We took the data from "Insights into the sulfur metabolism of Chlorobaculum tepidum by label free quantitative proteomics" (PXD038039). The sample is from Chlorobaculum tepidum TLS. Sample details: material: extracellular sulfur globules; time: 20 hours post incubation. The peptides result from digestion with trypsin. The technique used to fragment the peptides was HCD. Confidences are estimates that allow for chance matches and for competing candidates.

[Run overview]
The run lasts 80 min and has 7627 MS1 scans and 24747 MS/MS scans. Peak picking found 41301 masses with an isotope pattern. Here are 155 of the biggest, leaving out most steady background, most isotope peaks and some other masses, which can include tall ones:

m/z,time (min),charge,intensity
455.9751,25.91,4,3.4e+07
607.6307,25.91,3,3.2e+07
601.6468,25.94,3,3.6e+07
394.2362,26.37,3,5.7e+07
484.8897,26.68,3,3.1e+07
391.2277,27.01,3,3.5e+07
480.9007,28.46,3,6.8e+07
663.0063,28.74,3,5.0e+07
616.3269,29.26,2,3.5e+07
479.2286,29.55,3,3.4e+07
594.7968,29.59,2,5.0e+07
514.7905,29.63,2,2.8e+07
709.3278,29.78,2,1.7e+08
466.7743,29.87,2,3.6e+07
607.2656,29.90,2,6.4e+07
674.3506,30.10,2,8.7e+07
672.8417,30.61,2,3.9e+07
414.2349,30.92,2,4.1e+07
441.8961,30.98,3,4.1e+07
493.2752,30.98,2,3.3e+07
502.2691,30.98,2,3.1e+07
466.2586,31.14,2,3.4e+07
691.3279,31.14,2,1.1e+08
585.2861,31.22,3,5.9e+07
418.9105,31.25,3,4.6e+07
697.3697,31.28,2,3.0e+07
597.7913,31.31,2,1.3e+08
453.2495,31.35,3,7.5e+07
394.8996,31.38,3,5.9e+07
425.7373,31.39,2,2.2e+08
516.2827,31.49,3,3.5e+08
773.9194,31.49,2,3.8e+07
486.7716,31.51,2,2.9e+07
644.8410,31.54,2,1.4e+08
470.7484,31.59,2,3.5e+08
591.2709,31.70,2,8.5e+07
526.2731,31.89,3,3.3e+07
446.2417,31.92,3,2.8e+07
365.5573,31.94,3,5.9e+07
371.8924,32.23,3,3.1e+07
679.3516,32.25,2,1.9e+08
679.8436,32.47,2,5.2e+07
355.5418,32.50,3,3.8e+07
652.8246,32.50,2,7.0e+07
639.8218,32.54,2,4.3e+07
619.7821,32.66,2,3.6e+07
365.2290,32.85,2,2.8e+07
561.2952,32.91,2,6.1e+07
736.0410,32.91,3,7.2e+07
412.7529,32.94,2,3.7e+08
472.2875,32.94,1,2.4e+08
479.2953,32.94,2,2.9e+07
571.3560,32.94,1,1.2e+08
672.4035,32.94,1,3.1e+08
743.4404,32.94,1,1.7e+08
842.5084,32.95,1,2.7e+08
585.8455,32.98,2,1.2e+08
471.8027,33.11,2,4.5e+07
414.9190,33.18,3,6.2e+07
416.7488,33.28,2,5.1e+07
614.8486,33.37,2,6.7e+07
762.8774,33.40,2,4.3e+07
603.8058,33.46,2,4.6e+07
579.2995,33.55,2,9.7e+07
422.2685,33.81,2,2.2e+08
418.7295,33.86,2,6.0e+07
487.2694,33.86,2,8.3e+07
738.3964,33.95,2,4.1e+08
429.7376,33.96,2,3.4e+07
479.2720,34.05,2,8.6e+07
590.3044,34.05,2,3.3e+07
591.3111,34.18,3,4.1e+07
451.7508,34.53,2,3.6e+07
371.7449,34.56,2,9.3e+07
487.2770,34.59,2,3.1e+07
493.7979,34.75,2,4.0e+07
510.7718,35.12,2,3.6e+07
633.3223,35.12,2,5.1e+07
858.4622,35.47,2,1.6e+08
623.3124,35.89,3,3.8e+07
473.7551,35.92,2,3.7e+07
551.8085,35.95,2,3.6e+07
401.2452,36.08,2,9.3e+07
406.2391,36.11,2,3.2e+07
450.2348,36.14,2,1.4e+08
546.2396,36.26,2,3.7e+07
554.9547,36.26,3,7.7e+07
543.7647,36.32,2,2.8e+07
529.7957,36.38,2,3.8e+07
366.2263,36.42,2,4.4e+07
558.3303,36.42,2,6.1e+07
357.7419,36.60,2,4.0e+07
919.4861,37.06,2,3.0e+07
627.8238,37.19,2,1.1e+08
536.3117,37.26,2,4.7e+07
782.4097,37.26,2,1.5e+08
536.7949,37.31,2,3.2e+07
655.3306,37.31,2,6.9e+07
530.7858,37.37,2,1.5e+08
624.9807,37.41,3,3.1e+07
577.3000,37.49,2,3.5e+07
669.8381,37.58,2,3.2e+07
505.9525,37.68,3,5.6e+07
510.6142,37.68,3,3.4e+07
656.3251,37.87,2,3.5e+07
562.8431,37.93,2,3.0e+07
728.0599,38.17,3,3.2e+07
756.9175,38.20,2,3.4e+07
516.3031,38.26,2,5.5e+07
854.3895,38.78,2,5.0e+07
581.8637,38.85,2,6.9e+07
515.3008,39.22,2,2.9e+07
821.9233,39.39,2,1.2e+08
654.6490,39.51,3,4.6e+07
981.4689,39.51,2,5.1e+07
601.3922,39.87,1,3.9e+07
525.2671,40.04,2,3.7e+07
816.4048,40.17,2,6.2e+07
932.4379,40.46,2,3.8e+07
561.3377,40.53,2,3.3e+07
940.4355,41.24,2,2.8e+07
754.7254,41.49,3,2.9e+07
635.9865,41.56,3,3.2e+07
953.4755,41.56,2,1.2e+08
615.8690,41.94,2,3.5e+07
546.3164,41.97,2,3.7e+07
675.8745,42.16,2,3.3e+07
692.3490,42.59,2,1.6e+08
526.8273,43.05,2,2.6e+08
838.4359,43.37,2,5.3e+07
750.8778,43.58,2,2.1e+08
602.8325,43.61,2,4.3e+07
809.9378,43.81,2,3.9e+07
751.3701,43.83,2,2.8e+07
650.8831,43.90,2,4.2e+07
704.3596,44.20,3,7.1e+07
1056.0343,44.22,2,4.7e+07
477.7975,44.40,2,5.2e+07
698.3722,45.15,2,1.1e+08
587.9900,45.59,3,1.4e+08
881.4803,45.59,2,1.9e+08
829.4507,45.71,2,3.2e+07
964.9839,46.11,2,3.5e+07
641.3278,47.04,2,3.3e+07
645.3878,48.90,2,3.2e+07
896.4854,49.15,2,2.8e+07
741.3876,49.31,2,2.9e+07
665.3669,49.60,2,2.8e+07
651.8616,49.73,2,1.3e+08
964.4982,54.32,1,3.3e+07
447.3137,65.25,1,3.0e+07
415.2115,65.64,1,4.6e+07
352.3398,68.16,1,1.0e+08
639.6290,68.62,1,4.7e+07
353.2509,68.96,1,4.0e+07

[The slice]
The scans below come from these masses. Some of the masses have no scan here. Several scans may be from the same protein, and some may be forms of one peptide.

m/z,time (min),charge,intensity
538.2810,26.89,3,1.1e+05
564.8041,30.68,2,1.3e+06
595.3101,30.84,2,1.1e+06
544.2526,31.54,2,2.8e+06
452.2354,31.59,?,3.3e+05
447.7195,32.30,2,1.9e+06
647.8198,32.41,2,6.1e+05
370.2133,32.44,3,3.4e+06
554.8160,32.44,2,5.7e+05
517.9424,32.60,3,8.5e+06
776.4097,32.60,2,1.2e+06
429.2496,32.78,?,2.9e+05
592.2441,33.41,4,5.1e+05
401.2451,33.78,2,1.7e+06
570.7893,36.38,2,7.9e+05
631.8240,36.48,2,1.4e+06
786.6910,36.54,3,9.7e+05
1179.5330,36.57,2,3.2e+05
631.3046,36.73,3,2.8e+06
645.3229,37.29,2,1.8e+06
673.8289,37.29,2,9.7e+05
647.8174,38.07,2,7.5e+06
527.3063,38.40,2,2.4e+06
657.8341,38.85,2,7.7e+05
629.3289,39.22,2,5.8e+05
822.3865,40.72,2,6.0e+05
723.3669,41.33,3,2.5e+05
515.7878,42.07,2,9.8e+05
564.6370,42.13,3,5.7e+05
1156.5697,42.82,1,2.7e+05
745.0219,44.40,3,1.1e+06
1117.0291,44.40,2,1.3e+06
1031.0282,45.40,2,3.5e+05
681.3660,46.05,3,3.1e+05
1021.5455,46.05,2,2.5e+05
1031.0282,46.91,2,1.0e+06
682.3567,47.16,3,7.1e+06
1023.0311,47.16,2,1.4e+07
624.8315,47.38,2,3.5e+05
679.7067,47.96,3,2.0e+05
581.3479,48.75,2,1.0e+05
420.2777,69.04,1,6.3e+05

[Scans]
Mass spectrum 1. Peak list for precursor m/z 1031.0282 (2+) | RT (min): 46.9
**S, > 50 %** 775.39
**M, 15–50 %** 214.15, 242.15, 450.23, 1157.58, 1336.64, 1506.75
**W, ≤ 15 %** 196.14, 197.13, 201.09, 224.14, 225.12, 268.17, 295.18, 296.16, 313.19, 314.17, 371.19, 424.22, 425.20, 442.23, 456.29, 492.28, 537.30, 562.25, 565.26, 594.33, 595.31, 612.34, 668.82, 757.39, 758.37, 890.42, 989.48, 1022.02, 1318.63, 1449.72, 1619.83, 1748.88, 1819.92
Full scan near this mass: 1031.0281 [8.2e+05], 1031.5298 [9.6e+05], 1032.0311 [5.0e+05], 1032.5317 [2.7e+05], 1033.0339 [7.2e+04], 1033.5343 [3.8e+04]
Rank 1: none found

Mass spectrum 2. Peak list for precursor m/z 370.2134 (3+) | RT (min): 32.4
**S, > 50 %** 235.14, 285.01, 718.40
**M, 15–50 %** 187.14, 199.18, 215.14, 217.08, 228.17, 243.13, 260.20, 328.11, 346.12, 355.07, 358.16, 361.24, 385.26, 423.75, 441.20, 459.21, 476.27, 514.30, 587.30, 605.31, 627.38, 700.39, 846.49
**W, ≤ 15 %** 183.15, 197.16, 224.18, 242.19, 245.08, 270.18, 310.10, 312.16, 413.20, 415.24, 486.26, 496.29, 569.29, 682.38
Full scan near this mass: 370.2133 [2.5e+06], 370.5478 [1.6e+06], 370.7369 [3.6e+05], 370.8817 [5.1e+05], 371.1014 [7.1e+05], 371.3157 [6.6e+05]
Rank 1: YVKLEDTIK - almost certain, 99%
From: ATP synthase subunit beta 2 (atpD2, Q8KAC9)
Ions assigned: 187.14: int(TI-CO) | 215.14: int(TI) | 217.08: int(DT) | 228.17: int(VK) | 235.14: a2 | 242.19: y2-H2O | 243.13: int(LE) | 245.08: int(ED) | 260.20: y2 | 328.11: int(EDT-H2O) | 346.12: int(EDT) | 358.16: int(LED) | 361.24: y3 | 415.24: y7-NH3 2+ | 423.75: y7 2+ | 459.21: int(LEDT) | 476.27: y4 | 486.26: int(KLED) | 587.30: y5-H2O | 605.31: y5 | 700.39: y6-H2O | 718.40: y6 | 846.49: y7

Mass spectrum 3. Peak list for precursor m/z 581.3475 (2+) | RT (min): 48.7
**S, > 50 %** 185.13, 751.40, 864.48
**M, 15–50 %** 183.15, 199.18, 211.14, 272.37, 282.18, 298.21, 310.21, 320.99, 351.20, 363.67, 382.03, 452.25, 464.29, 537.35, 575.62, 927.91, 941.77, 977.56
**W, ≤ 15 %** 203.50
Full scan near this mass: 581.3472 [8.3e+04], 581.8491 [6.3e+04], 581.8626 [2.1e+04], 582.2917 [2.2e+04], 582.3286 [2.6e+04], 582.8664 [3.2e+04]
Rank 1: ALLIGELTFGK - almost certain, 99%
From: Carboxyl-terminal protease (ctpA-1, Q8KD83)
Ions assigned: 185.13: b2 | 298.21: b3 | 351.20: y3 | 452.25: y4 | 751.40: y7 | 864.48: y8 | 977.56: y9

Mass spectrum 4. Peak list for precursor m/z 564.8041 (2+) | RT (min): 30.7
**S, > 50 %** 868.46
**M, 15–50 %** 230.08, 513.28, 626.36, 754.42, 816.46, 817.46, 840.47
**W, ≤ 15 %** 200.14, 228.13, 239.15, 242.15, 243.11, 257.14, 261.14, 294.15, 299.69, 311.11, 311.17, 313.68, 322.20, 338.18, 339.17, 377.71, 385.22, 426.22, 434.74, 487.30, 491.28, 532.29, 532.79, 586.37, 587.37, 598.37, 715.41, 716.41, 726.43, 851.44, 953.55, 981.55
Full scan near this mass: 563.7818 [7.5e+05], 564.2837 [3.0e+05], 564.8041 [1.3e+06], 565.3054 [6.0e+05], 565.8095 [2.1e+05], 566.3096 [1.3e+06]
Rank 1: VREQLQNIE - almost certain, 99%
From: YicC family protein (CT0246, Q8KFS6)
Ions assigned: 200.14: int(NI-CO) | 228.13: int(NI) | 239.15: b2-NH3 | 242.15: int(QL) | 243.11: int(QN) | 257.14: b4 2+ | 261.14: y2 | 313.68: b5 2+ | 377.71: b6 2+ | 385.22: b3 | 426.22: b7-NH3 2+ | 434.74: b7 2+ | 491.28: b8 2+ | 513.28: b4 | 598.37: a5 | 626.36: b5 | 726.43: a6 | 754.42: b6 | 840.47: a7 | 851.44: b7-NH3 | 868.46: b7 | 953.55: a8 | 981.55: b8
Looks chimeric with: YM[+15.9949]TEVLQAR [z=2] - 311.11: b2 | 487.30: y4 | 586.37: y5 | 715.41: y6 | 816.46: y7

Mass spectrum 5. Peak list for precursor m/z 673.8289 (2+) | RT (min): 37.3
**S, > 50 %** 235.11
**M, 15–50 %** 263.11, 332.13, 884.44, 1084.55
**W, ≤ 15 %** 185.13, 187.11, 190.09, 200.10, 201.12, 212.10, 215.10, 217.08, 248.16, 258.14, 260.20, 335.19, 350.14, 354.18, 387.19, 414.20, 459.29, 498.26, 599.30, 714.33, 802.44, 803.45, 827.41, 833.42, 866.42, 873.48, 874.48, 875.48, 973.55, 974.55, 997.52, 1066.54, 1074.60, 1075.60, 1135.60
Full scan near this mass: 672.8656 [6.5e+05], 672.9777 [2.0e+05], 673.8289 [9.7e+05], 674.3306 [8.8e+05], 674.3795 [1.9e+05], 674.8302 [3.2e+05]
Rank 1: M[+31.9898]VSLGIDTYSTK - highly likely, 85% or something unlisted - less likely, 15%
From: Photosystem P840 reaction center, large subunit (CT2020, Q8KAY0)
Ions assigned: 187.11: int(VS) | 201.12: int(SL) | 217.08: int(DT) | 235.11: a2 | 248.16: y2 | 258.14: int(SLG) | 263.11: b2 | 332.13: b3-H2O | 335.19: y3 | 350.14: b3 | 387.19: int(GIDT) | 498.26: y4 | 599.30: y5 | 714.33: y6 | 827.41: y7 | 866.42: y8-H2O | 884.44: y8 | 997.52: y9 | 1066.54: y10-H2O | 1084.55: y10

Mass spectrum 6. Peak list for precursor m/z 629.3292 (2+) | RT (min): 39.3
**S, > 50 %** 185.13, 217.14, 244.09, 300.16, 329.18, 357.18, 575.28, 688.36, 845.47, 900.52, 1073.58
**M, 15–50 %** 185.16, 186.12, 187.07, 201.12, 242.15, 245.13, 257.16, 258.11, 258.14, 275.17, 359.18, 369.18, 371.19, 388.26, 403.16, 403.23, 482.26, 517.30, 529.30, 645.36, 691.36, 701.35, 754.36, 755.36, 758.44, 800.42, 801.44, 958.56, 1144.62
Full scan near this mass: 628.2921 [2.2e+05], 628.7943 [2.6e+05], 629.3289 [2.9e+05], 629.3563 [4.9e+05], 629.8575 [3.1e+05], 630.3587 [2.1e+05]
Rank 1: MLNVVGDPIDGK - highly likely, 90%
From: ATP synthase subunit beta 2 (atpD2, Q8KAC9)
Ions assigned: 186.12: y2-H2O | 217.14: a2 | 245.13: b2 | 359.18: b3 | 529.30: y5 | 701.35: y7 | 800.42: y8
Looks chimeric with: LADLSIQELQK [z=2] - 185.13: b2 | 275.17: y2 | 300.16: b3 | 388.26: y3 | 517.30: y4 | 645.36: y5 | 758.44: y6 | 845.47: y7 | 958.56: y8 | 1073.58: y9 | 1144.62: y10

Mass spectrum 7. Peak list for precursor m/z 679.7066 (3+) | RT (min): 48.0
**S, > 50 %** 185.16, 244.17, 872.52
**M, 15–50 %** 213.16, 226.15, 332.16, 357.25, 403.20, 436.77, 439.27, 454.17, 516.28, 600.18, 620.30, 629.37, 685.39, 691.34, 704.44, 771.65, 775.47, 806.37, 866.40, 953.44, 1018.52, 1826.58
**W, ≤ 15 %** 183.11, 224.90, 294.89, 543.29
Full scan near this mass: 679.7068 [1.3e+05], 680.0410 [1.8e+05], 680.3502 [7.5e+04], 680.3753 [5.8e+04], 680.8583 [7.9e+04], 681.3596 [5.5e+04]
Rank 1: VISGAKEFADFPAYAILPK - highly likely, 90%
From: Photosystem P840 reaction center, large subunit (CT2020, Q8KAY0)
Ions assigned: 185.16: a2 | 213.16: b2 | 226.15: y2-H2O | 244.17: y2 | 332.16: int(PAY) | 357.25: y3 | 403.20: int(PAYA) | 436.77: y8 2+ | 516.28: int(PAYAI) | 629.37: int(PAYAIL) | 685.39: b7 | 704.44: y6 | 775.47: y7 | 872.52: y8 | 1018.52: b10

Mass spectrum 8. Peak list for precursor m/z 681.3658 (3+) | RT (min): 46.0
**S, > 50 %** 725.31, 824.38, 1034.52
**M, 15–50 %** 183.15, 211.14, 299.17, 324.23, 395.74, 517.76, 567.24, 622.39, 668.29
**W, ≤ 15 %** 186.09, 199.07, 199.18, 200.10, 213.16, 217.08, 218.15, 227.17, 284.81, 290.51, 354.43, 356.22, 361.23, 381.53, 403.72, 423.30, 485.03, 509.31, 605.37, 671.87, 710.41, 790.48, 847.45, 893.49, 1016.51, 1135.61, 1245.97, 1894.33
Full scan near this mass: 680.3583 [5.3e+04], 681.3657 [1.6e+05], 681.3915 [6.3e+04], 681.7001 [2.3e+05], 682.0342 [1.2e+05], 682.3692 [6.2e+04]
Rank 1: QAVPLLVSEAPIVGTGM[+31.9898]EAK - highly likely, 85% or something unlisted - less likely, 15%
From: DNA-directed RNA polymerase subunit beta (rpoB, Q8KG15)
Ions assigned: 183.15: int(PL-CO) | 199.07: int(SE-H2O) | 199.18: int(LL-CO) | 200.10: b2 | 211.14: int(PL) | 213.16: int(LV) | 217.08: int(SE) | 218.15: y2 | 227.17: int(LL) | 299.17: b3 | 324.23: int(PLL) | 423.30: int(VPLL) | 509.31: b5 | 517.76: y10 2+ | 567.24: y5 | 622.39: b6 | 668.29: y6 | 725.31: y7 | 790.48: b8-H2O | 824.38: y8 | 1016.51: y10-H2O | 1034.52: y10

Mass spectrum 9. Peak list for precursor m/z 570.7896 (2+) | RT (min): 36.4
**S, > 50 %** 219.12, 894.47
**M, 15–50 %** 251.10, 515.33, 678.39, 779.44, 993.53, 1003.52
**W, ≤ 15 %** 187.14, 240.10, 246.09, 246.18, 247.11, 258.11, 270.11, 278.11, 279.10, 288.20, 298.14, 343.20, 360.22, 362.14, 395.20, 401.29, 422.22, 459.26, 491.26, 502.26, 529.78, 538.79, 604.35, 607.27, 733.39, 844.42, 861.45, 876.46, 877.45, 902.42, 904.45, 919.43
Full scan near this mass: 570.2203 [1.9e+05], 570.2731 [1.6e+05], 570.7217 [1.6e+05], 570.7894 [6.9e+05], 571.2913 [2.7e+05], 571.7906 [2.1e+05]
Rank 1: M[+15.9949]VDTYNLIR - almost certain, 99%
From: Carboxyl-terminal protease (ctpA-1, Q8KD83)
Ions assigned: 219.12: a2 | 247.11: b2 | 278.11: int(YN) | 288.20: y2 | 298.14: b3-CH4SO | 362.14: b3 | 401.29: y3 | 515.33: y4 | 538.79: precursor-CH4SO 2+ | 678.39: y5 | 779.44: y6 | 876.46: y7-H2O | 877.45: y7-NH3 | 894.47: y7 | 993.53: y8
Looks chimeric with: DYQELMNVK [z=2] - 246.18: y2 | 279.10: b2 | 360.22: y3 | 491.26: y4 | 604.35: y5 | 733.39: y6 | 861.45: y7

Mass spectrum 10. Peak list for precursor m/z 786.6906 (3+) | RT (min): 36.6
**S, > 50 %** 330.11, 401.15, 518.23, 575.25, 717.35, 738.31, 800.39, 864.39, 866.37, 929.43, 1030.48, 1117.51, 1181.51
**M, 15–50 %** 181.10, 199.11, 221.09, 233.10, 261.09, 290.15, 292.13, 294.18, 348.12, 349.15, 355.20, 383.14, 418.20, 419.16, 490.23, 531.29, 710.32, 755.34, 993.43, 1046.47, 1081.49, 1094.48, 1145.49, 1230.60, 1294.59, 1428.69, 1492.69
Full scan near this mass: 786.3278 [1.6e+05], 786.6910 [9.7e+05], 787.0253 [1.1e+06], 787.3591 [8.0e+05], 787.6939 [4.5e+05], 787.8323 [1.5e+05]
Rank 1: M[+31.9898]PSAVGYQPTLSTEM[+15.9949]GELQDR - highly likely, 90%
From: ATP synthase subunit beta 2 (atpD2, Q8KAC9)
Ions assigned: 181.10: int(PT-H2O) | 199.11: int(PT) | 221.09: int(GY) | 233.10: a2 | 261.09: b2 | 290.15: y2 | 292.13: int(YQ) | 330.11: b3-H2O | 348.12: b3 | 349.15: int(GYQ) | 355.20: int(PSAV) | 401.15: b4-H2O | 418.20: y3 | 419.16: b4 | 490.23: a5 | 518.23: b5 | 531.29: y4 | 575.25: b6 | 710.32: a7 | 717.35: y6 | 738.31: b7 | 800.39: y7-CH4SO | 864.39: y7 | 866.37: b8 | 929.43: y8-CH4SO | 993.43: y8 | 1030.48: y9-CH4SO | 1046.47: b10-H2O | 1094.48: y9 | 1117.51: y10-CH4SO | 1181.51: y10 | 1230.60: y11-CH4SO | 1294.59: y11 | 1428.69: y13-CH4SO | 1492.69: y13

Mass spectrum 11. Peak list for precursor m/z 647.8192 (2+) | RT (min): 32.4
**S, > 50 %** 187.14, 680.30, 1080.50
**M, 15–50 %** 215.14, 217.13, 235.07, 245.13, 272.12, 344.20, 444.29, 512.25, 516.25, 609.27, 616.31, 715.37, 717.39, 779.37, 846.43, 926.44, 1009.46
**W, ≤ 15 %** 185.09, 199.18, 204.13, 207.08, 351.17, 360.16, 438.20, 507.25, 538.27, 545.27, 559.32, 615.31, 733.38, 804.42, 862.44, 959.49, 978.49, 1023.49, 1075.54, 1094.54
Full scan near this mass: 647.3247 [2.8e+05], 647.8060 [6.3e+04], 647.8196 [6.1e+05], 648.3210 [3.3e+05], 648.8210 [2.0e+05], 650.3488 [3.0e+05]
Rank 1: TIAM[+31.9898]EGTDGLVR - highly likely, 90%
From: ATP synthase subunit beta 2 (atpD2, Q8KAC9)
Ions assigned: 187.14: a2 | 215.14: b2 | 444.29: y4 | 559.32: y5 | 717.39: y7 | 846.43: y8 | 1009.46: y9 | 1080.50: y10

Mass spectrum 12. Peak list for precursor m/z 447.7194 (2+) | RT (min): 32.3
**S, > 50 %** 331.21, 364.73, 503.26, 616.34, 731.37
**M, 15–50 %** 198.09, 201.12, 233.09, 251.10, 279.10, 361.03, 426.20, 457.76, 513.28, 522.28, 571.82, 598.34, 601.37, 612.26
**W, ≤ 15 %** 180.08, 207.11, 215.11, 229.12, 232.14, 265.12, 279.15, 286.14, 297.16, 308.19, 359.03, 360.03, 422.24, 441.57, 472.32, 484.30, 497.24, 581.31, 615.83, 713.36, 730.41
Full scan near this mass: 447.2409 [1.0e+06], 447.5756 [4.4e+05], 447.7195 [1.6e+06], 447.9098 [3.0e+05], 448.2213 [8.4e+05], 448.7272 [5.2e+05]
Rank 1: YDLGDVGR - almost certain, 99%
From: DNA-directed RNA polymerase subunit beta (rpoB, Q8KG15)
Ions assigned: 201.12: int(DL-CO) | 215.11: y2-NH3 | 229.12: int(DL) | 232.14: y2 | 251.10: a2 | 279.10: b2 | 286.14: int(DLG) | 331.21: y3 | 503.26: y5 | 616.34: y6 | 713.36: y7-H2O | 731.37: y7

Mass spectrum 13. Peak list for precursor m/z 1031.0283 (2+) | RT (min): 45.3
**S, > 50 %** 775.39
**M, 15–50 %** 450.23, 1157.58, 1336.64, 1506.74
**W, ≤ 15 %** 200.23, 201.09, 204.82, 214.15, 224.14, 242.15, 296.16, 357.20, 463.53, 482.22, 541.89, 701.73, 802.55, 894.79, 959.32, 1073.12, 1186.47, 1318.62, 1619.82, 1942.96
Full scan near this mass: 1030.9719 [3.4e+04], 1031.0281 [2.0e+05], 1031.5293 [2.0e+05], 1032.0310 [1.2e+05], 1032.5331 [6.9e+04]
Rank 1: none found

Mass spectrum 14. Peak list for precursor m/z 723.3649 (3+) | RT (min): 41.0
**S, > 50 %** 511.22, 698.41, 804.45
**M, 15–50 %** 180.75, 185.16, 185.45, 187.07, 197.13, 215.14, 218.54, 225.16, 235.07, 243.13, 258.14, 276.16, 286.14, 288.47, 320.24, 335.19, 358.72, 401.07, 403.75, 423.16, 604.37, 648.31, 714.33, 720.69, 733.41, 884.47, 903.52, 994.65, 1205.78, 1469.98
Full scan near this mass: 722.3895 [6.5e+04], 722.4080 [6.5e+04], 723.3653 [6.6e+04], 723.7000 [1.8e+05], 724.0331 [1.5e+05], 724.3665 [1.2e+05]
Rank 1: KLDEVIGEM[+15.9949]SM[+15.9949]VAEGVLTSK - highly likely, 90%
From: Glycerol-3-phosphate dehydrogenase [NAD(P)+] (gpsA, Q8KG76)
Ions assigned: 225.16: b2-NH3 | 286.14: int(EGV) | 335.19: y3 | 604.37: y6 | 698.41: b6 | 733.41: y7 | 804.45: y8 | 884.47: b8 | 903.52: y9

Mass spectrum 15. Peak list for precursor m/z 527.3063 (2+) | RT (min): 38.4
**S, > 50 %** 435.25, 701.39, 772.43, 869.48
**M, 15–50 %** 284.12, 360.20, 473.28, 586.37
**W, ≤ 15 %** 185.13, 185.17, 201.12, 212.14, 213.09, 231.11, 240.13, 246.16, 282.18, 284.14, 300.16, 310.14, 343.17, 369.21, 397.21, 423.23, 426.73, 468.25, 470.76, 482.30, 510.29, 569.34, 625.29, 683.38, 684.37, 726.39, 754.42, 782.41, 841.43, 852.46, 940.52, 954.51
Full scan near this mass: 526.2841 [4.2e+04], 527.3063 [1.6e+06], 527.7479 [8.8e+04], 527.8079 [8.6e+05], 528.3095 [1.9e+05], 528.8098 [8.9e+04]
Rank 1: IAPADLINAR - almost certain, 99%
From: DNA-directed RNA polymerase subunit beta (rpoB, Q8KG15)
Ions assigned: 185.13: b2 | 240.13: int(APA) | 246.16: y2 | 282.18: b3 | 284.12: int(PAD) | 300.16: int(ADL) | 343.17: y3-NH3 | 360.20: y3 | 397.21: int(PADL) | 426.73: y8-NH3 2+ | 435.25: y8 2+ | 468.25: b5 | 470.76: y9 2+ | 473.28: y4 | 510.29: int(PADLI) | 569.34: y5-NH3 | 586.37: y5 | 683.38: y6-H2O | 684.37: y6-NH3 | 701.39: y6 | 754.42: y7-H2O | 772.43: y7 | 852.46: y8-NH3 | 869.48: y8 | 940.52: y9

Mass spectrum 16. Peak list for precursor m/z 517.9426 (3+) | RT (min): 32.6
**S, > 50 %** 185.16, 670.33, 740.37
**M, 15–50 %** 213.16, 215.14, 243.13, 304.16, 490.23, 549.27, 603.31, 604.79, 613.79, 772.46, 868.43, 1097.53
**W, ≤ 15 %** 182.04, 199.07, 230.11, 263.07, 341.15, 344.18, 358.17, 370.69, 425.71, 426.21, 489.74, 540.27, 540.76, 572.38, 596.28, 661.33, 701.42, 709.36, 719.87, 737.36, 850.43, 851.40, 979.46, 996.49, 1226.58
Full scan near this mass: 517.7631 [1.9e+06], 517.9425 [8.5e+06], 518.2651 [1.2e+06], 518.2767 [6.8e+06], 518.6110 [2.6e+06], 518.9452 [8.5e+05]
Rank 1: LVLETQQHLGEER - almost certain, 99%
From: ATP synthase subunit beta 2 (atpD2, Q8KAC9)
Ions assigned: 185.16: a2 | 213.16: b2 | 215.14: int(LE-CO) | 230.11: int(TQ) | 243.13: int(LE) | 304.16: y2 | 344.18: int(LET) | 358.17: int(TQQ) | 370.69: y6 2+ | 425.71: y7-H2O 2+ | 426.21: y7-NH3 2+ | 489.74: y8-H2O 2+ | 490.23: y4 | 540.27: y9-H2O 2+ | 540.76: y9-NH3 2+ | 549.27: y9 2+ | 603.31: y5 | 604.79: y10-H2O 2+ | 613.79: y10 2+ | 661.33: y11-H2O 2+ | 670.33: y11 2+ | 719.87: y12 2+ | 740.37: y6 | 851.40: y7-NH3 | 868.43: y7 | 979.46: y8-NH3 | 996.49: y8 | 1097.53: y9 | 1226.58: y10

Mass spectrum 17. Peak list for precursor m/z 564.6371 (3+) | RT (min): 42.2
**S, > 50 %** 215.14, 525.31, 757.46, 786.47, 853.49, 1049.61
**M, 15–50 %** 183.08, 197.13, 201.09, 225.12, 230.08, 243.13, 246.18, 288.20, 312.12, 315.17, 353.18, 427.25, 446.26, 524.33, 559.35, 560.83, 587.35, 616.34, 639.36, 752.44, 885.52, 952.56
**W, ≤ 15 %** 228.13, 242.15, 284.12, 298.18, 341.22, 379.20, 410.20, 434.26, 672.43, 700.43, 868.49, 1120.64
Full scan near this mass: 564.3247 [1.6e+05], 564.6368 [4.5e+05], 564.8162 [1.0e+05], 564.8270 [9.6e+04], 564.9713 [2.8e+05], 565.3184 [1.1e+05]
Rank 1: EAEIEAPVTLDHVLR - almost certain, 99%
From: YicC family protein (CT0246, Q8KFS6)
Ions assigned: 183.08: b2-H2O | 197.13: int(PV) | 201.09: b2 | 215.14: int(TL) | 288.20: y2 | 298.18: int(PVT) | 312.12: b3-H2O | 427.25: y7 2+ | 524.33: y4 | 525.31: y9 2+ | 560.83: y10 2+ | 616.34: y11-H2O 2+ | 639.36: y5 | 752.44: y6 | 853.49: y7 | 952.56: y8 | 1049.61: y9 | 1120.64: y10
Looks chimeric with: ELQGLGLEIR [z=2] - 243.13: b2 | 587.35: y5 | 700.43: y6 | 757.46: y7 | 885.52: y8

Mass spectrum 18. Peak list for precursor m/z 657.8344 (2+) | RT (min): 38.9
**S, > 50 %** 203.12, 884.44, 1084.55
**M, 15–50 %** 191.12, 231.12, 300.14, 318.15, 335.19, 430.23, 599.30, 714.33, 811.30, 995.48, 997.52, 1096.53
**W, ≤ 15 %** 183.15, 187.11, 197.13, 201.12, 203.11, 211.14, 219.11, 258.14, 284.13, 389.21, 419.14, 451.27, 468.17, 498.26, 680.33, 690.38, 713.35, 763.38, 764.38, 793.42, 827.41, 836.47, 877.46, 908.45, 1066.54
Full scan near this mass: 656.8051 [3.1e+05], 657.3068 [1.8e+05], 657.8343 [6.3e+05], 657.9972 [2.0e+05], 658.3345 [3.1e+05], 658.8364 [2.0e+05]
Relative to scan 5, the neutral mass is about 31.99 Da lighter. The peaks in common include that scan's y3, y4, y5, y6, y7, y8, y9 and y10. Moved by the same mass: that scan's b2 to 231.12, b3 to 318.15.
Rank 1: MVSLGIDTYSTK - almost certain, 99%
From: Photosystem P840 reaction center, large subunit (CT2020, Q8KAY0)
Ions assigned: 187.11: int(VS) | 201.12: int(SL) | 203.12: a2 | 231.12: b2 | 258.14: int(SLG) | 300.14: b3-H2O | 318.15: b3 | 335.19: y3 | 498.26: y4 | 599.30: y5 | 714.33: y6 | 827.41: y7 | 884.44: y8 | 997.52: y9 | 1066.54: y10-H2O | 1084.55: y10
Looks chimeric with: FATSDLNDLYR [z=2] - 219.11: b2 | 451.27: y3 | 680.33: y5 | 793.42: y6 | 908.45: y7 | 995.48: y8 | 1096.53: y9

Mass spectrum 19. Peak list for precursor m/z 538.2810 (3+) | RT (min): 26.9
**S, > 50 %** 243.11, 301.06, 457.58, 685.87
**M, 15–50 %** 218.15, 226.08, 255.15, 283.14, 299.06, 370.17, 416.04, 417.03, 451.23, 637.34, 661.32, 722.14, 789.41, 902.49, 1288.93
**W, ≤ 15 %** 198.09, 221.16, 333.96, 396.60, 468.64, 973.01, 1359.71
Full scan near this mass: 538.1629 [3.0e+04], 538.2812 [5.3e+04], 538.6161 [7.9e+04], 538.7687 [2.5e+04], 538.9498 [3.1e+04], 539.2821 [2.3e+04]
Rank 1: NGAPGGASVIKEQDAAK - highly likely, 90%
From: Photosystem P840 reaction center, large subunit (CT2020, Q8KAY0)
Ions assigned: 218.15: y2 | 226.08: b3-NH3 | 243.11: b3 | 283.14: int(GAPG) | 370.17: int(PGGAS) | 457.58: y14 3+ | 637.34: y13 2+ | 661.32: y6 | 685.87: y14 2+ | 789.41: y7 | 902.49: y8

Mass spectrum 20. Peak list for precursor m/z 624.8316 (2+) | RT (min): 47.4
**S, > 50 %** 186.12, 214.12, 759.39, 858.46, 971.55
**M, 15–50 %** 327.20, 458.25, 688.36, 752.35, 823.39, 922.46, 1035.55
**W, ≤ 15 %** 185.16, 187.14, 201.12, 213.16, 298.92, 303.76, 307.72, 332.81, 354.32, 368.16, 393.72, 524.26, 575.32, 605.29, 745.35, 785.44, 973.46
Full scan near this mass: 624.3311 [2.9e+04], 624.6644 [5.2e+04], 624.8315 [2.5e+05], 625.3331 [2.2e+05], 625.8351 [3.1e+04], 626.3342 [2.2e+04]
Rank 1: NVLVAFM[+15.9949]PWR - almost certain, 99%
From: DNA-directed RNA polymerase subunit beta (rpoB, Q8KG15)
Ions assigned: 185.16: int(VL-CO) | 186.12: a2 | 213.16: int(VL) | 214.12: b2 | 327.20: b3 | 368.16: y5-NH3 2+ | 458.25: y3 | 605.29: y4 | 688.36: y5-CH4SO | 752.35: y5 | 759.39: y6-CH4SO | 823.39: y6 | 858.46: y7-CH4SO | 922.46: y7 | 971.55: y8-CH4SO | 1035.55: y8

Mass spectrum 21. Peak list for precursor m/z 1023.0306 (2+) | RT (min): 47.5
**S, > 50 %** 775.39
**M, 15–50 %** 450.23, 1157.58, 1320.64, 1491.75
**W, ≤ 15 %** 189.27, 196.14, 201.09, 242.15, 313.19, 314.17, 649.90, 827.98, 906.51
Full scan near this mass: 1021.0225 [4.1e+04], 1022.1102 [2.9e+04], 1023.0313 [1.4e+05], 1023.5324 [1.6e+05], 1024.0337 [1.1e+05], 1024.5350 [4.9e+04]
Rank 1: QIAELGIYPAVDPLDSTSR - highly likely, 90%
From: ATP synthase subunit beta 2 (atpD2, Q8KAC9)
Ions assigned: 201.09: int(AE) | 242.15: b2 | 313.19: b3 | 314.17: int(IAE) | 450.23: y4 | 775.39: y7 | 1157.58: y11 | 1320.64: y12

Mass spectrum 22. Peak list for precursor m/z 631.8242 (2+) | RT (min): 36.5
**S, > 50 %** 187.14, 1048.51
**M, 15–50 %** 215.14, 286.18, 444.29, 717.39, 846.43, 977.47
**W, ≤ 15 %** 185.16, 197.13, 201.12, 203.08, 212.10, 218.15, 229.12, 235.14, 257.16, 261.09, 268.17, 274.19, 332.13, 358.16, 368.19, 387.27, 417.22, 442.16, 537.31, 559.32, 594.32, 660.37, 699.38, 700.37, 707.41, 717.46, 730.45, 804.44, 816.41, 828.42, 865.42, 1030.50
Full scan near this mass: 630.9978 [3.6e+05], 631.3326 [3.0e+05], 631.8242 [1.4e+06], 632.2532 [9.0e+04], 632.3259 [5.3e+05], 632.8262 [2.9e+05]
Relative to scan 11, this peptide measures about 31.99 Da lighter. The peaks in common include scan 11's b2, y4, y5, y7 and y8. Moved by the same mass: scan 11's y9 to 977.47, y10 to 1048.51.
Rank 1: TIAMEGTDGLVR - almost certain, 99%
From: ATP synthase subunit beta 2 (atpD2, Q8KAC9)
Ions assigned: 187.14: a2 | 197.13: b2-H2O | 203.08: int(AM) | 215.14: b2 | 257.16: y2-NH3 | 261.09: int(ME) | 268.17: b3-H2O | 274.19: y2 | 286.18: b3 | 332.13: int(AME) | 387.27: y3 | 417.22: b4 | 444.29: y4 | 559.32: y5 | 660.37: y6 | 699.38: y7-H2O | 717.39: y7 | 828.42: y8-H2O | 846.43: y8 | 977.47: y9 | 1030.50: y10-H2O | 1048.51: y10

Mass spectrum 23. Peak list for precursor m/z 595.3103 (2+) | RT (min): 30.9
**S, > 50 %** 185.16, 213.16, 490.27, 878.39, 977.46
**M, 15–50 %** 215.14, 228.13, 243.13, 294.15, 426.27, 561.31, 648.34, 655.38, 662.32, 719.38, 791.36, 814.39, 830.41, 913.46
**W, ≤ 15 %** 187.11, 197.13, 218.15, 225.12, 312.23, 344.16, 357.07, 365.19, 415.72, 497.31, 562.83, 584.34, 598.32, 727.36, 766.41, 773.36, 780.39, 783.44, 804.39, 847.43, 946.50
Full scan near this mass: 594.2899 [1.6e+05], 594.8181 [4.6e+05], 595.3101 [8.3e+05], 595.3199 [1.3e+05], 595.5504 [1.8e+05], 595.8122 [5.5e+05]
Rank 1: VLVSEGDPVM[+15.9949]K - almost certain, 99%
From: Carboxyl-terminal protease (ctpA-1, Q8KD83)
Ions assigned: 185.16: a2 | 187.11: int(VS) | 197.13: int(PV) | 213.16: b2 | 294.15: y2 | 312.23: b3 | 344.16: int(PVM[+15.9949]) | 426.27: y4-CH4SO | 490.27: y4 | 598.32: y6-CH4SO | 662.32: y6 | 727.36: y7-CH4SO | 773.36: y7-H2O | 791.36: y7 | 814.39: y8-CH4SO | 878.39: y8 | 913.46: y9-CH4SO | 977.46: y9
Looks chimeric with: ELVQASPVM[+15.9949]AK [z=2] - 218.15: y2 | 243.13: b2 | 365.19: y3 | 561.31: y5 | 648.34: y6 | 719.38: y7 | 847.43: y8 | 946.50: y9

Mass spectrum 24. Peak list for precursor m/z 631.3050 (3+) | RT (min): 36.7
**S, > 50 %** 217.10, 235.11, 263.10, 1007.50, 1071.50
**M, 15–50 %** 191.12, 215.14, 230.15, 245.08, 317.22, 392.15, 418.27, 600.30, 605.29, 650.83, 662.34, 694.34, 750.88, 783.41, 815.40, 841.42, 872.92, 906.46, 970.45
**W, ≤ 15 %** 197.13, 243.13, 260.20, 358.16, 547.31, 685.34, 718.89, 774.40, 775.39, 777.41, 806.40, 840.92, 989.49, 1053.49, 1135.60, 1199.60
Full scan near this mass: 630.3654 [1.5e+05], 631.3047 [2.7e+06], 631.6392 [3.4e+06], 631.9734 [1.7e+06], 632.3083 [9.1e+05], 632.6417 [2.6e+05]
Rank 1: FDELSTKTEM[+15.9949]FETGIK - almost certain, 99%
From: ATP synthase subunit beta 2 (atpD2, Q8KAC9)
Ions assigned: 215.14: int(EL-CO) | 230.15: int(TK) | 235.11: a2 | 243.13: int(EL) | 245.08: int(DE) | 260.20: y2 | 263.10: b2 | 317.22: y3 | 358.16: int(DEL) | 392.15: b3 | 418.27: y4 | 547.31: y5 | 600.30: y10 2+ | 650.83: y11 2+ | 662.34: y12-CH4SO 2+ | 685.34: y12-H2O 2+ | 694.34: y12 2+ | 718.89: y13-CH4SO 2+ | 750.88: y13 2+ | 777.41: y7-CH4SO | 783.41: y14-CH4SO 2+ | 806.40: y14-H2O 2+ | 815.40: y14 2+ | 840.92: y15-CH4SO 2+ | 841.42: y7 | 872.92: y15 2+ | 906.46: y8-CH4SO | 970.45: y8 | 1007.50: y9-CH4SO | 1053.49: y9-H2O | 1071.50: y9 | 1135.60: y10-CH4SO | 1199.60: y10

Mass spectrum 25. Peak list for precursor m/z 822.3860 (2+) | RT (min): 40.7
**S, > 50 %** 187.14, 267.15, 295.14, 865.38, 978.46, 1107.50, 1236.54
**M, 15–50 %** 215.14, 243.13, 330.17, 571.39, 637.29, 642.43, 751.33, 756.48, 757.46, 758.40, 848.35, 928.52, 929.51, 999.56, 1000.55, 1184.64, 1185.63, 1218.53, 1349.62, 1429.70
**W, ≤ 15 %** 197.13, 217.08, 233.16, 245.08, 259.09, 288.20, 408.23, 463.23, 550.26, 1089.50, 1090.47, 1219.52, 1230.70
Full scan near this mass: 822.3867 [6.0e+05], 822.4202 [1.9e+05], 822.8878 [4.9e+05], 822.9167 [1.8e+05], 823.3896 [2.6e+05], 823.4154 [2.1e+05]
Rank 1: FFIEELNNSSSGSGR - almost certain, 99%
From: YicC family protein (CT0246, Q8KFS6)
Ions assigned: 243.13: int(IE) | 259.09: int(EE) | 267.15: a2 | 295.14: b2 | 408.23: b3 | 463.23: y5 | 550.26: y6 | 637.29: y7 | 751.33: y8 | 848.35: y9-NH3 | 865.38: y9 | 978.46: y10 | 1089.50: y11-H2O | 1090.47: y11-NH3 | 1107.50: y11 | 1218.53: y12-H2O | 1219.52: y12-NH3 | 1236.54: y12 | 1349.62: y13
Looks chimeric with: TLDEGQAGDNAGLLLR [z=2] - 215.14: b2 | 288.20: y2 | 330.17: b3 | 571.39: y5 | 642.43: y6 | 756.48: y7 | 928.52: y9 | 999.56: y10 | 1184.64: y12

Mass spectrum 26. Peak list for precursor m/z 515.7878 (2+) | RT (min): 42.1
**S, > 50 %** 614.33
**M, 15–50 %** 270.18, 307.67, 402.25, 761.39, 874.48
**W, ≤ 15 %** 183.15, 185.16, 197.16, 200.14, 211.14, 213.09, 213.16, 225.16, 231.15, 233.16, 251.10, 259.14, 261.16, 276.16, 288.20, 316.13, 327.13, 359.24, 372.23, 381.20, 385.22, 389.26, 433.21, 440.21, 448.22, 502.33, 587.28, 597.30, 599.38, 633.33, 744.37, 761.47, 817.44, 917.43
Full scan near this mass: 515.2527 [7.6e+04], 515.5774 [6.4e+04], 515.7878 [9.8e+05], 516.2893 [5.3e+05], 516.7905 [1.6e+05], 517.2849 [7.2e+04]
Rank 1: GVLFPDNLR - almost certain, 99%
From: Glycerol-3-phosphate dehydrogenase [NAD(P)+] (gpsA, Q8KG76)
Ions assigned: 185.16: int(VL-CO) | 213.09: int(PD) | 213.16: int(VL) | 233.16: int(LF-CO) | 259.14: y4 2+ | 261.16: int(LF) | 270.18: b3 | 288.20: y2 | 307.67: y5 2+ | 327.13: int(PDN) | 381.20: y6 2+ | 385.22: y3-NH3 | 402.25: y3 | 440.21: int(PDNL) | 597.30: y5-NH3 | 614.33: y5 | 744.37: y6-NH3 | 761.39: y6 | 874.48: y7

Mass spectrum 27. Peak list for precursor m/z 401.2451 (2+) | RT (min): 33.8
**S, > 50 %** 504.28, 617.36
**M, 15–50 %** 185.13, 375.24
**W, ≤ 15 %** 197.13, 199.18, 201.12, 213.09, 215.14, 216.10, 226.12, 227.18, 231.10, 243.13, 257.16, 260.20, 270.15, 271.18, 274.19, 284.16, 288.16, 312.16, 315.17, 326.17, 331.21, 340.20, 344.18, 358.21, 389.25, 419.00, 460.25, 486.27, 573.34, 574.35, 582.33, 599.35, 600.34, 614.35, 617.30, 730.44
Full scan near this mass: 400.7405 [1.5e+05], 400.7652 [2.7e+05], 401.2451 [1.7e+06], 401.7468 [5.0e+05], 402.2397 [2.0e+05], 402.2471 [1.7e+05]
Rank 1: ALLETVR - almost certain, 99%
From: YicC family protein (CT0246, Q8KFS6)
Ions assigned: 185.13: b2 | 199.18: int(LL-CO) | 201.12: int(TV) | 213.09: int(ET-H2O) | 215.14: int(LE-CO) | 227.18: int(LL) | 231.10: int(ET) | 243.13: int(LE) | 257.16: y2-NH3 | 274.19: y2 | 326.17: int(LET-H2O) | 344.18: int(LET) | 358.21: y3-NH3 | 375.24: y3 | 486.27: y4-H2O | 504.28: y4 | 599.35: y5-H2O | 600.34: y5-NH3 | 617.36: y5 | 730.44: y6

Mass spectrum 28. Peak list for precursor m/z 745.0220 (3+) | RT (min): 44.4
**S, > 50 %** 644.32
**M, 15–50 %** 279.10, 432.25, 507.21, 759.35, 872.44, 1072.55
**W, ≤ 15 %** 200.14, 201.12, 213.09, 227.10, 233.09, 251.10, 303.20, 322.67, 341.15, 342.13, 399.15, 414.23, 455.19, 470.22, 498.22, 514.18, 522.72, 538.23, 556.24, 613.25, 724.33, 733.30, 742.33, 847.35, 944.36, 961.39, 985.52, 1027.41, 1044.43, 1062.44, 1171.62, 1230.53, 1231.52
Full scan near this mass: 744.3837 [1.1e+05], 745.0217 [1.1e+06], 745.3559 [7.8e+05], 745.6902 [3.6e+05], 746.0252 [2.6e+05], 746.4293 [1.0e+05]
Rank 1: YDLDPENNTVSLLDPDEGVK - almost certain, 99%
From: DNA-directed RNA polymerase subunit beta (rpoB, Q8KG15)
Ions assigned: 201.12: int(TV) | 213.09: int(DP) | 227.10: int(PE) | 251.10: a2 | 279.10: b2 | 303.20: y3 | 322.67: y6 2+ | 341.15: int(PEN) | 342.13: int(DPE) | 399.15: int(PDEG) | 414.23: y4-H2O | 432.25: y4 | 455.19: int(PENN) | 498.22: int(PDEGV) | 507.21: b4 | 556.24: int(PENNT) | 644.32: y6 | 733.30: b6 | 759.35: y7 | 847.35: b7 | 872.44: y8 | 944.36: b8-NH3 | 961.39: b8 | 985.52: y9 | 1044.43: b9-H2O | 1062.44: b9 | 1072.55: y10 | 1171.62: y11 | 1230.53: b11-H2O | 1231.52: b11-NH3

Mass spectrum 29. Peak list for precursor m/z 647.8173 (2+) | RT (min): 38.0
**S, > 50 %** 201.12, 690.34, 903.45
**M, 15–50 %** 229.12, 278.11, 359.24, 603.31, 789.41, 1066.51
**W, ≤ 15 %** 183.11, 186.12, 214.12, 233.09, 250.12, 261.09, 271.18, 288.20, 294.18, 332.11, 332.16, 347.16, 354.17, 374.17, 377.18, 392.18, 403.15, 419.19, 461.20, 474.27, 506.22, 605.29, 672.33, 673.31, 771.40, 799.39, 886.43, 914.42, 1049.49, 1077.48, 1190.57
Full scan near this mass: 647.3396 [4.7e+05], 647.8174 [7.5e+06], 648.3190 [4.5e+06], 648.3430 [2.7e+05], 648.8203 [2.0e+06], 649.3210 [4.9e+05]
Rank 1: DIYNVSEDALR - almost certain, 99%
From: DNA-directed RNA polymerase subunit beta (rpoB, Q8KG15)
Ions assigned: 186.12: int(NV-CO) | 201.12: a2 | 214.12: int(NV) | 229.12: b2 | 250.12: int(YN-CO) | 271.18: y2-NH3 | 278.11: int(YN) | 288.20: y2 | 332.11: int(SED) | 359.24: y3 | 374.17: b3-H2O | 377.18: int(YNV) | 392.18: b3 | 403.15: int(SEDA) | 474.27: y4 | 506.22: b4 | 603.31: y5 | 605.29: b5 | 672.33: y6-H2O | 673.31: y6-NH3 | 690.34: y6 | 771.40: y7-H2O | 789.41: y7 | 886.43: y8-NH3 | 903.45: y8 | 1049.49: y9-NH3 | 1066.51: y9

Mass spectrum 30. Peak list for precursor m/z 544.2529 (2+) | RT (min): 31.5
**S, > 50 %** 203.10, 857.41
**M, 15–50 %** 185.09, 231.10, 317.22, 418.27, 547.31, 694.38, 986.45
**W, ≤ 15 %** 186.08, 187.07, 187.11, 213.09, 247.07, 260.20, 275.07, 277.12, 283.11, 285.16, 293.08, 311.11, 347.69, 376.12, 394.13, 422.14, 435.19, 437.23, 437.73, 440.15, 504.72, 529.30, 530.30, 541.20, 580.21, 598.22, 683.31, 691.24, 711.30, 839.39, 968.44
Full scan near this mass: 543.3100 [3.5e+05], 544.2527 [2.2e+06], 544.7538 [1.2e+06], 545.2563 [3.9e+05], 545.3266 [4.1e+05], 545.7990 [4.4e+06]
Against scan 24, the neutral mass is about 804.40 Da lighter. Shared peaks include that scan's y2, y3, y4 and y5.
Rank 1: TEM[+31.9898]FETGIK - highly likely, 90%
From: ATP synthase subunit beta 2 (atpD2, Q8KAC9)
Ions assigned: 203.10: a2 | 213.09: b2-H2O | 231.10: b2 | 260.20: y2 | 275.07: int(EM[+31.9898]-H2O) | 277.12: int(FE) | 283.11: int(M[+31.9898]F-CO) | 293.08: int(EM[+31.9898]) | 311.11: int(M[+31.9898]F) | 317.22: y3 | 347.69: y6 2+ | 376.12: b3-H2O | 394.13: b3 | 418.27: y4 | 422.14: int(EM[+31.9898]F-H2O) | 435.19: int(FETG) | 440.15: int(EM[+31.9898]F) | 529.30: y5-H2O | 541.20: b4 | 547.31: y5 | 694.38: y6 | 839.39: y7-H2O | 857.41: y7 | 968.44: y8-H2O | 986.45: y8

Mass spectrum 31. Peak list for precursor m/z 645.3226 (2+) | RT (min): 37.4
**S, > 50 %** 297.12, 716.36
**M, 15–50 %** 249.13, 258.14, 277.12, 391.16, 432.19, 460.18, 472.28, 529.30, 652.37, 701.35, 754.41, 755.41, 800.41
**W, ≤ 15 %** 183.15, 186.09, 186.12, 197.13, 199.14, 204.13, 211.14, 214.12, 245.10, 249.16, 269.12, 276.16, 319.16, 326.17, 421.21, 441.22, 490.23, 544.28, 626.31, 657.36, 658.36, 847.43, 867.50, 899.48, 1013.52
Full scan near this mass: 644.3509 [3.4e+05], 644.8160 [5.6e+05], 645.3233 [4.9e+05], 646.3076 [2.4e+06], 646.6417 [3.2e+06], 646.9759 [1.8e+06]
Relative to scan 6, this peptide measures about 31.99 Da heavier. Shared peaks include that scan's y5, y7 and y8. Moved by the same mass: that scan's b2 to 277.12, b3 to 391.16.
Rank 1: M[+31.9898]LNVVGDPIDGK - highly likely, 85% or something unlisted - less likely, 15%
From: ATP synthase subunit beta 2 (atpD2, Q8KAC9)
Ions assigned: 186.12: y2-H2O | 204.13: y2 | 249.13: a2 | 277.12: b2 | 319.16: y3 | 326.17: int(DPI) | 391.16: b3 | 490.23: b4 | 529.30: y5 | 626.31: y6-H2O | 701.35: y7 | 800.41: y8 | 899.48: y9 | 1013.52: y10

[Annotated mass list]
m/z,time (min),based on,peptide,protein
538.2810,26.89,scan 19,NGAPGGASVIKEQDAAK,"Photosystem P840 reaction center, large subunit (Q8KAY0)"
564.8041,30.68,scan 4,VREQLQNIE,YicC family protein (Q8KFS6)
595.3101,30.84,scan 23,VLVSEGDPVM[+15.9949]K,ctpA-1
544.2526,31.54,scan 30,TEM[+31.9898]FETGIK,atpD2
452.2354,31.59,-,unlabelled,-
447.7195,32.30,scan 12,YDLGDVGR,rpoB
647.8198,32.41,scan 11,TIAM[+31.9898]EGTDGLVR,atpD2
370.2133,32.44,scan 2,YVKLEDTIK,atpD2
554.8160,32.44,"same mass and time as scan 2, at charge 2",YVKLEDTIK,atpD2
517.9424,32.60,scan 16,LVLETQQHLGEER,atpD2
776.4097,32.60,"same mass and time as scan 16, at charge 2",LVLETQQHLGEER,atpD2
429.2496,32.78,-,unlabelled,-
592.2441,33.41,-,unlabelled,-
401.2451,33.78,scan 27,ALLETVR,YicC family protein (Q8KFS6)
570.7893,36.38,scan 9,M[+15.9949]VDTYNLIR,ctpA-1
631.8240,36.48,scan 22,TIAMEGTDGLVR,atpD2
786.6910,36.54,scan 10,M[+31.9898]PSAVGYQPTLSTEM[+15.9949]GELQDR,atpD2
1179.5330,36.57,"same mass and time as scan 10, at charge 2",M[+31.9898]PSAVGYQPTLSTEM[+15.9949]GELQDR,atpD2
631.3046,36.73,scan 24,FDELSTKTEM[+15.9949]FETGIK,atpD2
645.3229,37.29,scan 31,M[+31.9898]LNVVGDPIDGK,atpD2
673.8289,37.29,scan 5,M[+31.9898]VSLGIDTYSTK,"Photosystem P840 reaction center, large subunit (Q8KAY0)"
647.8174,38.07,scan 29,DIYNVSEDALR,rpoB
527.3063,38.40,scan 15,IAPADLINAR,rpoB
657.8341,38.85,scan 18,MVSLGIDTYSTK,"Photosystem P840 reaction center, large subunit (Q8KAY0)"
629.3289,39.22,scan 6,MLNVVGDPIDGK,atpD2
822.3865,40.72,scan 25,FFIEELNNSSSGSGR,YicC family protein (Q8KFS6)
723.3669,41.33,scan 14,KLDEVIGEM[+15.9949]SM[+15.9949]VAEGVLTSK,gpsA
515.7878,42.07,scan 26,GVLFPDNLR,gpsA
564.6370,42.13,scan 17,EAEIEAPVTLDHVLR,YicC family protein (Q8KFS6)
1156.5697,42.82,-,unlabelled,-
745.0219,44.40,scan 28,YDLDPENNTVSLLDPDEGVK,rpoB
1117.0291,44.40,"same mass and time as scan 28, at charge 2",YDLDPENNTVSLLDPDEGVK,rpoB
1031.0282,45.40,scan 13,unlabelled,-
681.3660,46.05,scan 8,QAVPLLVSEAPIVGTGM[+31.9898]EAK,rpoB
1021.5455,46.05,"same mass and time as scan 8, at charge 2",QAVPLLVSEAPIVGTGM[+31.9898]EAK,rpoB
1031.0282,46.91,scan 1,unlabelled,-
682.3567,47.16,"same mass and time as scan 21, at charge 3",QIAELGIYPAVDPLDSTSR,atpD2
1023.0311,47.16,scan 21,QIAELGIYPAVDPLDSTSR,atpD2
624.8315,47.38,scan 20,NVLVAFM[+15.9949]PWR,rpoB
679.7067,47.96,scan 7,VISGAKEFADFPAYAILPK,"Photosystem P840 reaction center, large subunit (Q8KAY0)"
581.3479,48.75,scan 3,ALLIGELTFGK,ctpA-1
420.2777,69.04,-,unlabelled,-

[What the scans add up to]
- Scans 2, 6, 10, 11, 16, 21, 22, 24, 30 and 31: 8 peptides of ATP synthase subunit beta 2 (atpD2, Q8KAC9). These scans cover residues 40-52, 55-66, 89-100, 118-133, 264-284, 327-345 and 420-428 of its 462 residues.
- Scans 3, 9 and 23: 3 peptides of Carboxyl-terminal protease (ctpA-1, Q8KD83). These scans cover residues 32-40, 301-311 and 517-527 of its 538 residues.
- Scans 4, 17, 25 and 27: 4 peptides of YicC family protein (CT0246, Q8KFS6). These scans cover residues 90-96, 98-112, 234-248 and 287-295 of its 295 residues.
- Scans 5, 7, 18 and 19: 3 peptides of Photosystem P840 reaction center, large subunit (CT2020, Q8KAY0). These scans cover residues 29-45, 121-132 and 339-357 of its 731 residues.
- Scans 8, 12, 15, 20, 28 and 29: 6 peptides of DNA-directed RNA polymerase subunit beta (rpoB, Q8KG15). These scans cover residues 347-354, 475-484, 676-695, 724-743, 793-802 and 847-857 of its 1303 residues.
- Scans 14 and 26: 2 peptides of Glycerol-3-phosphate dehydrogenase [NAD(P)+] (gpsA, Q8KG76). These scans cover residues 51-59 and 268-287 of its 333 residues.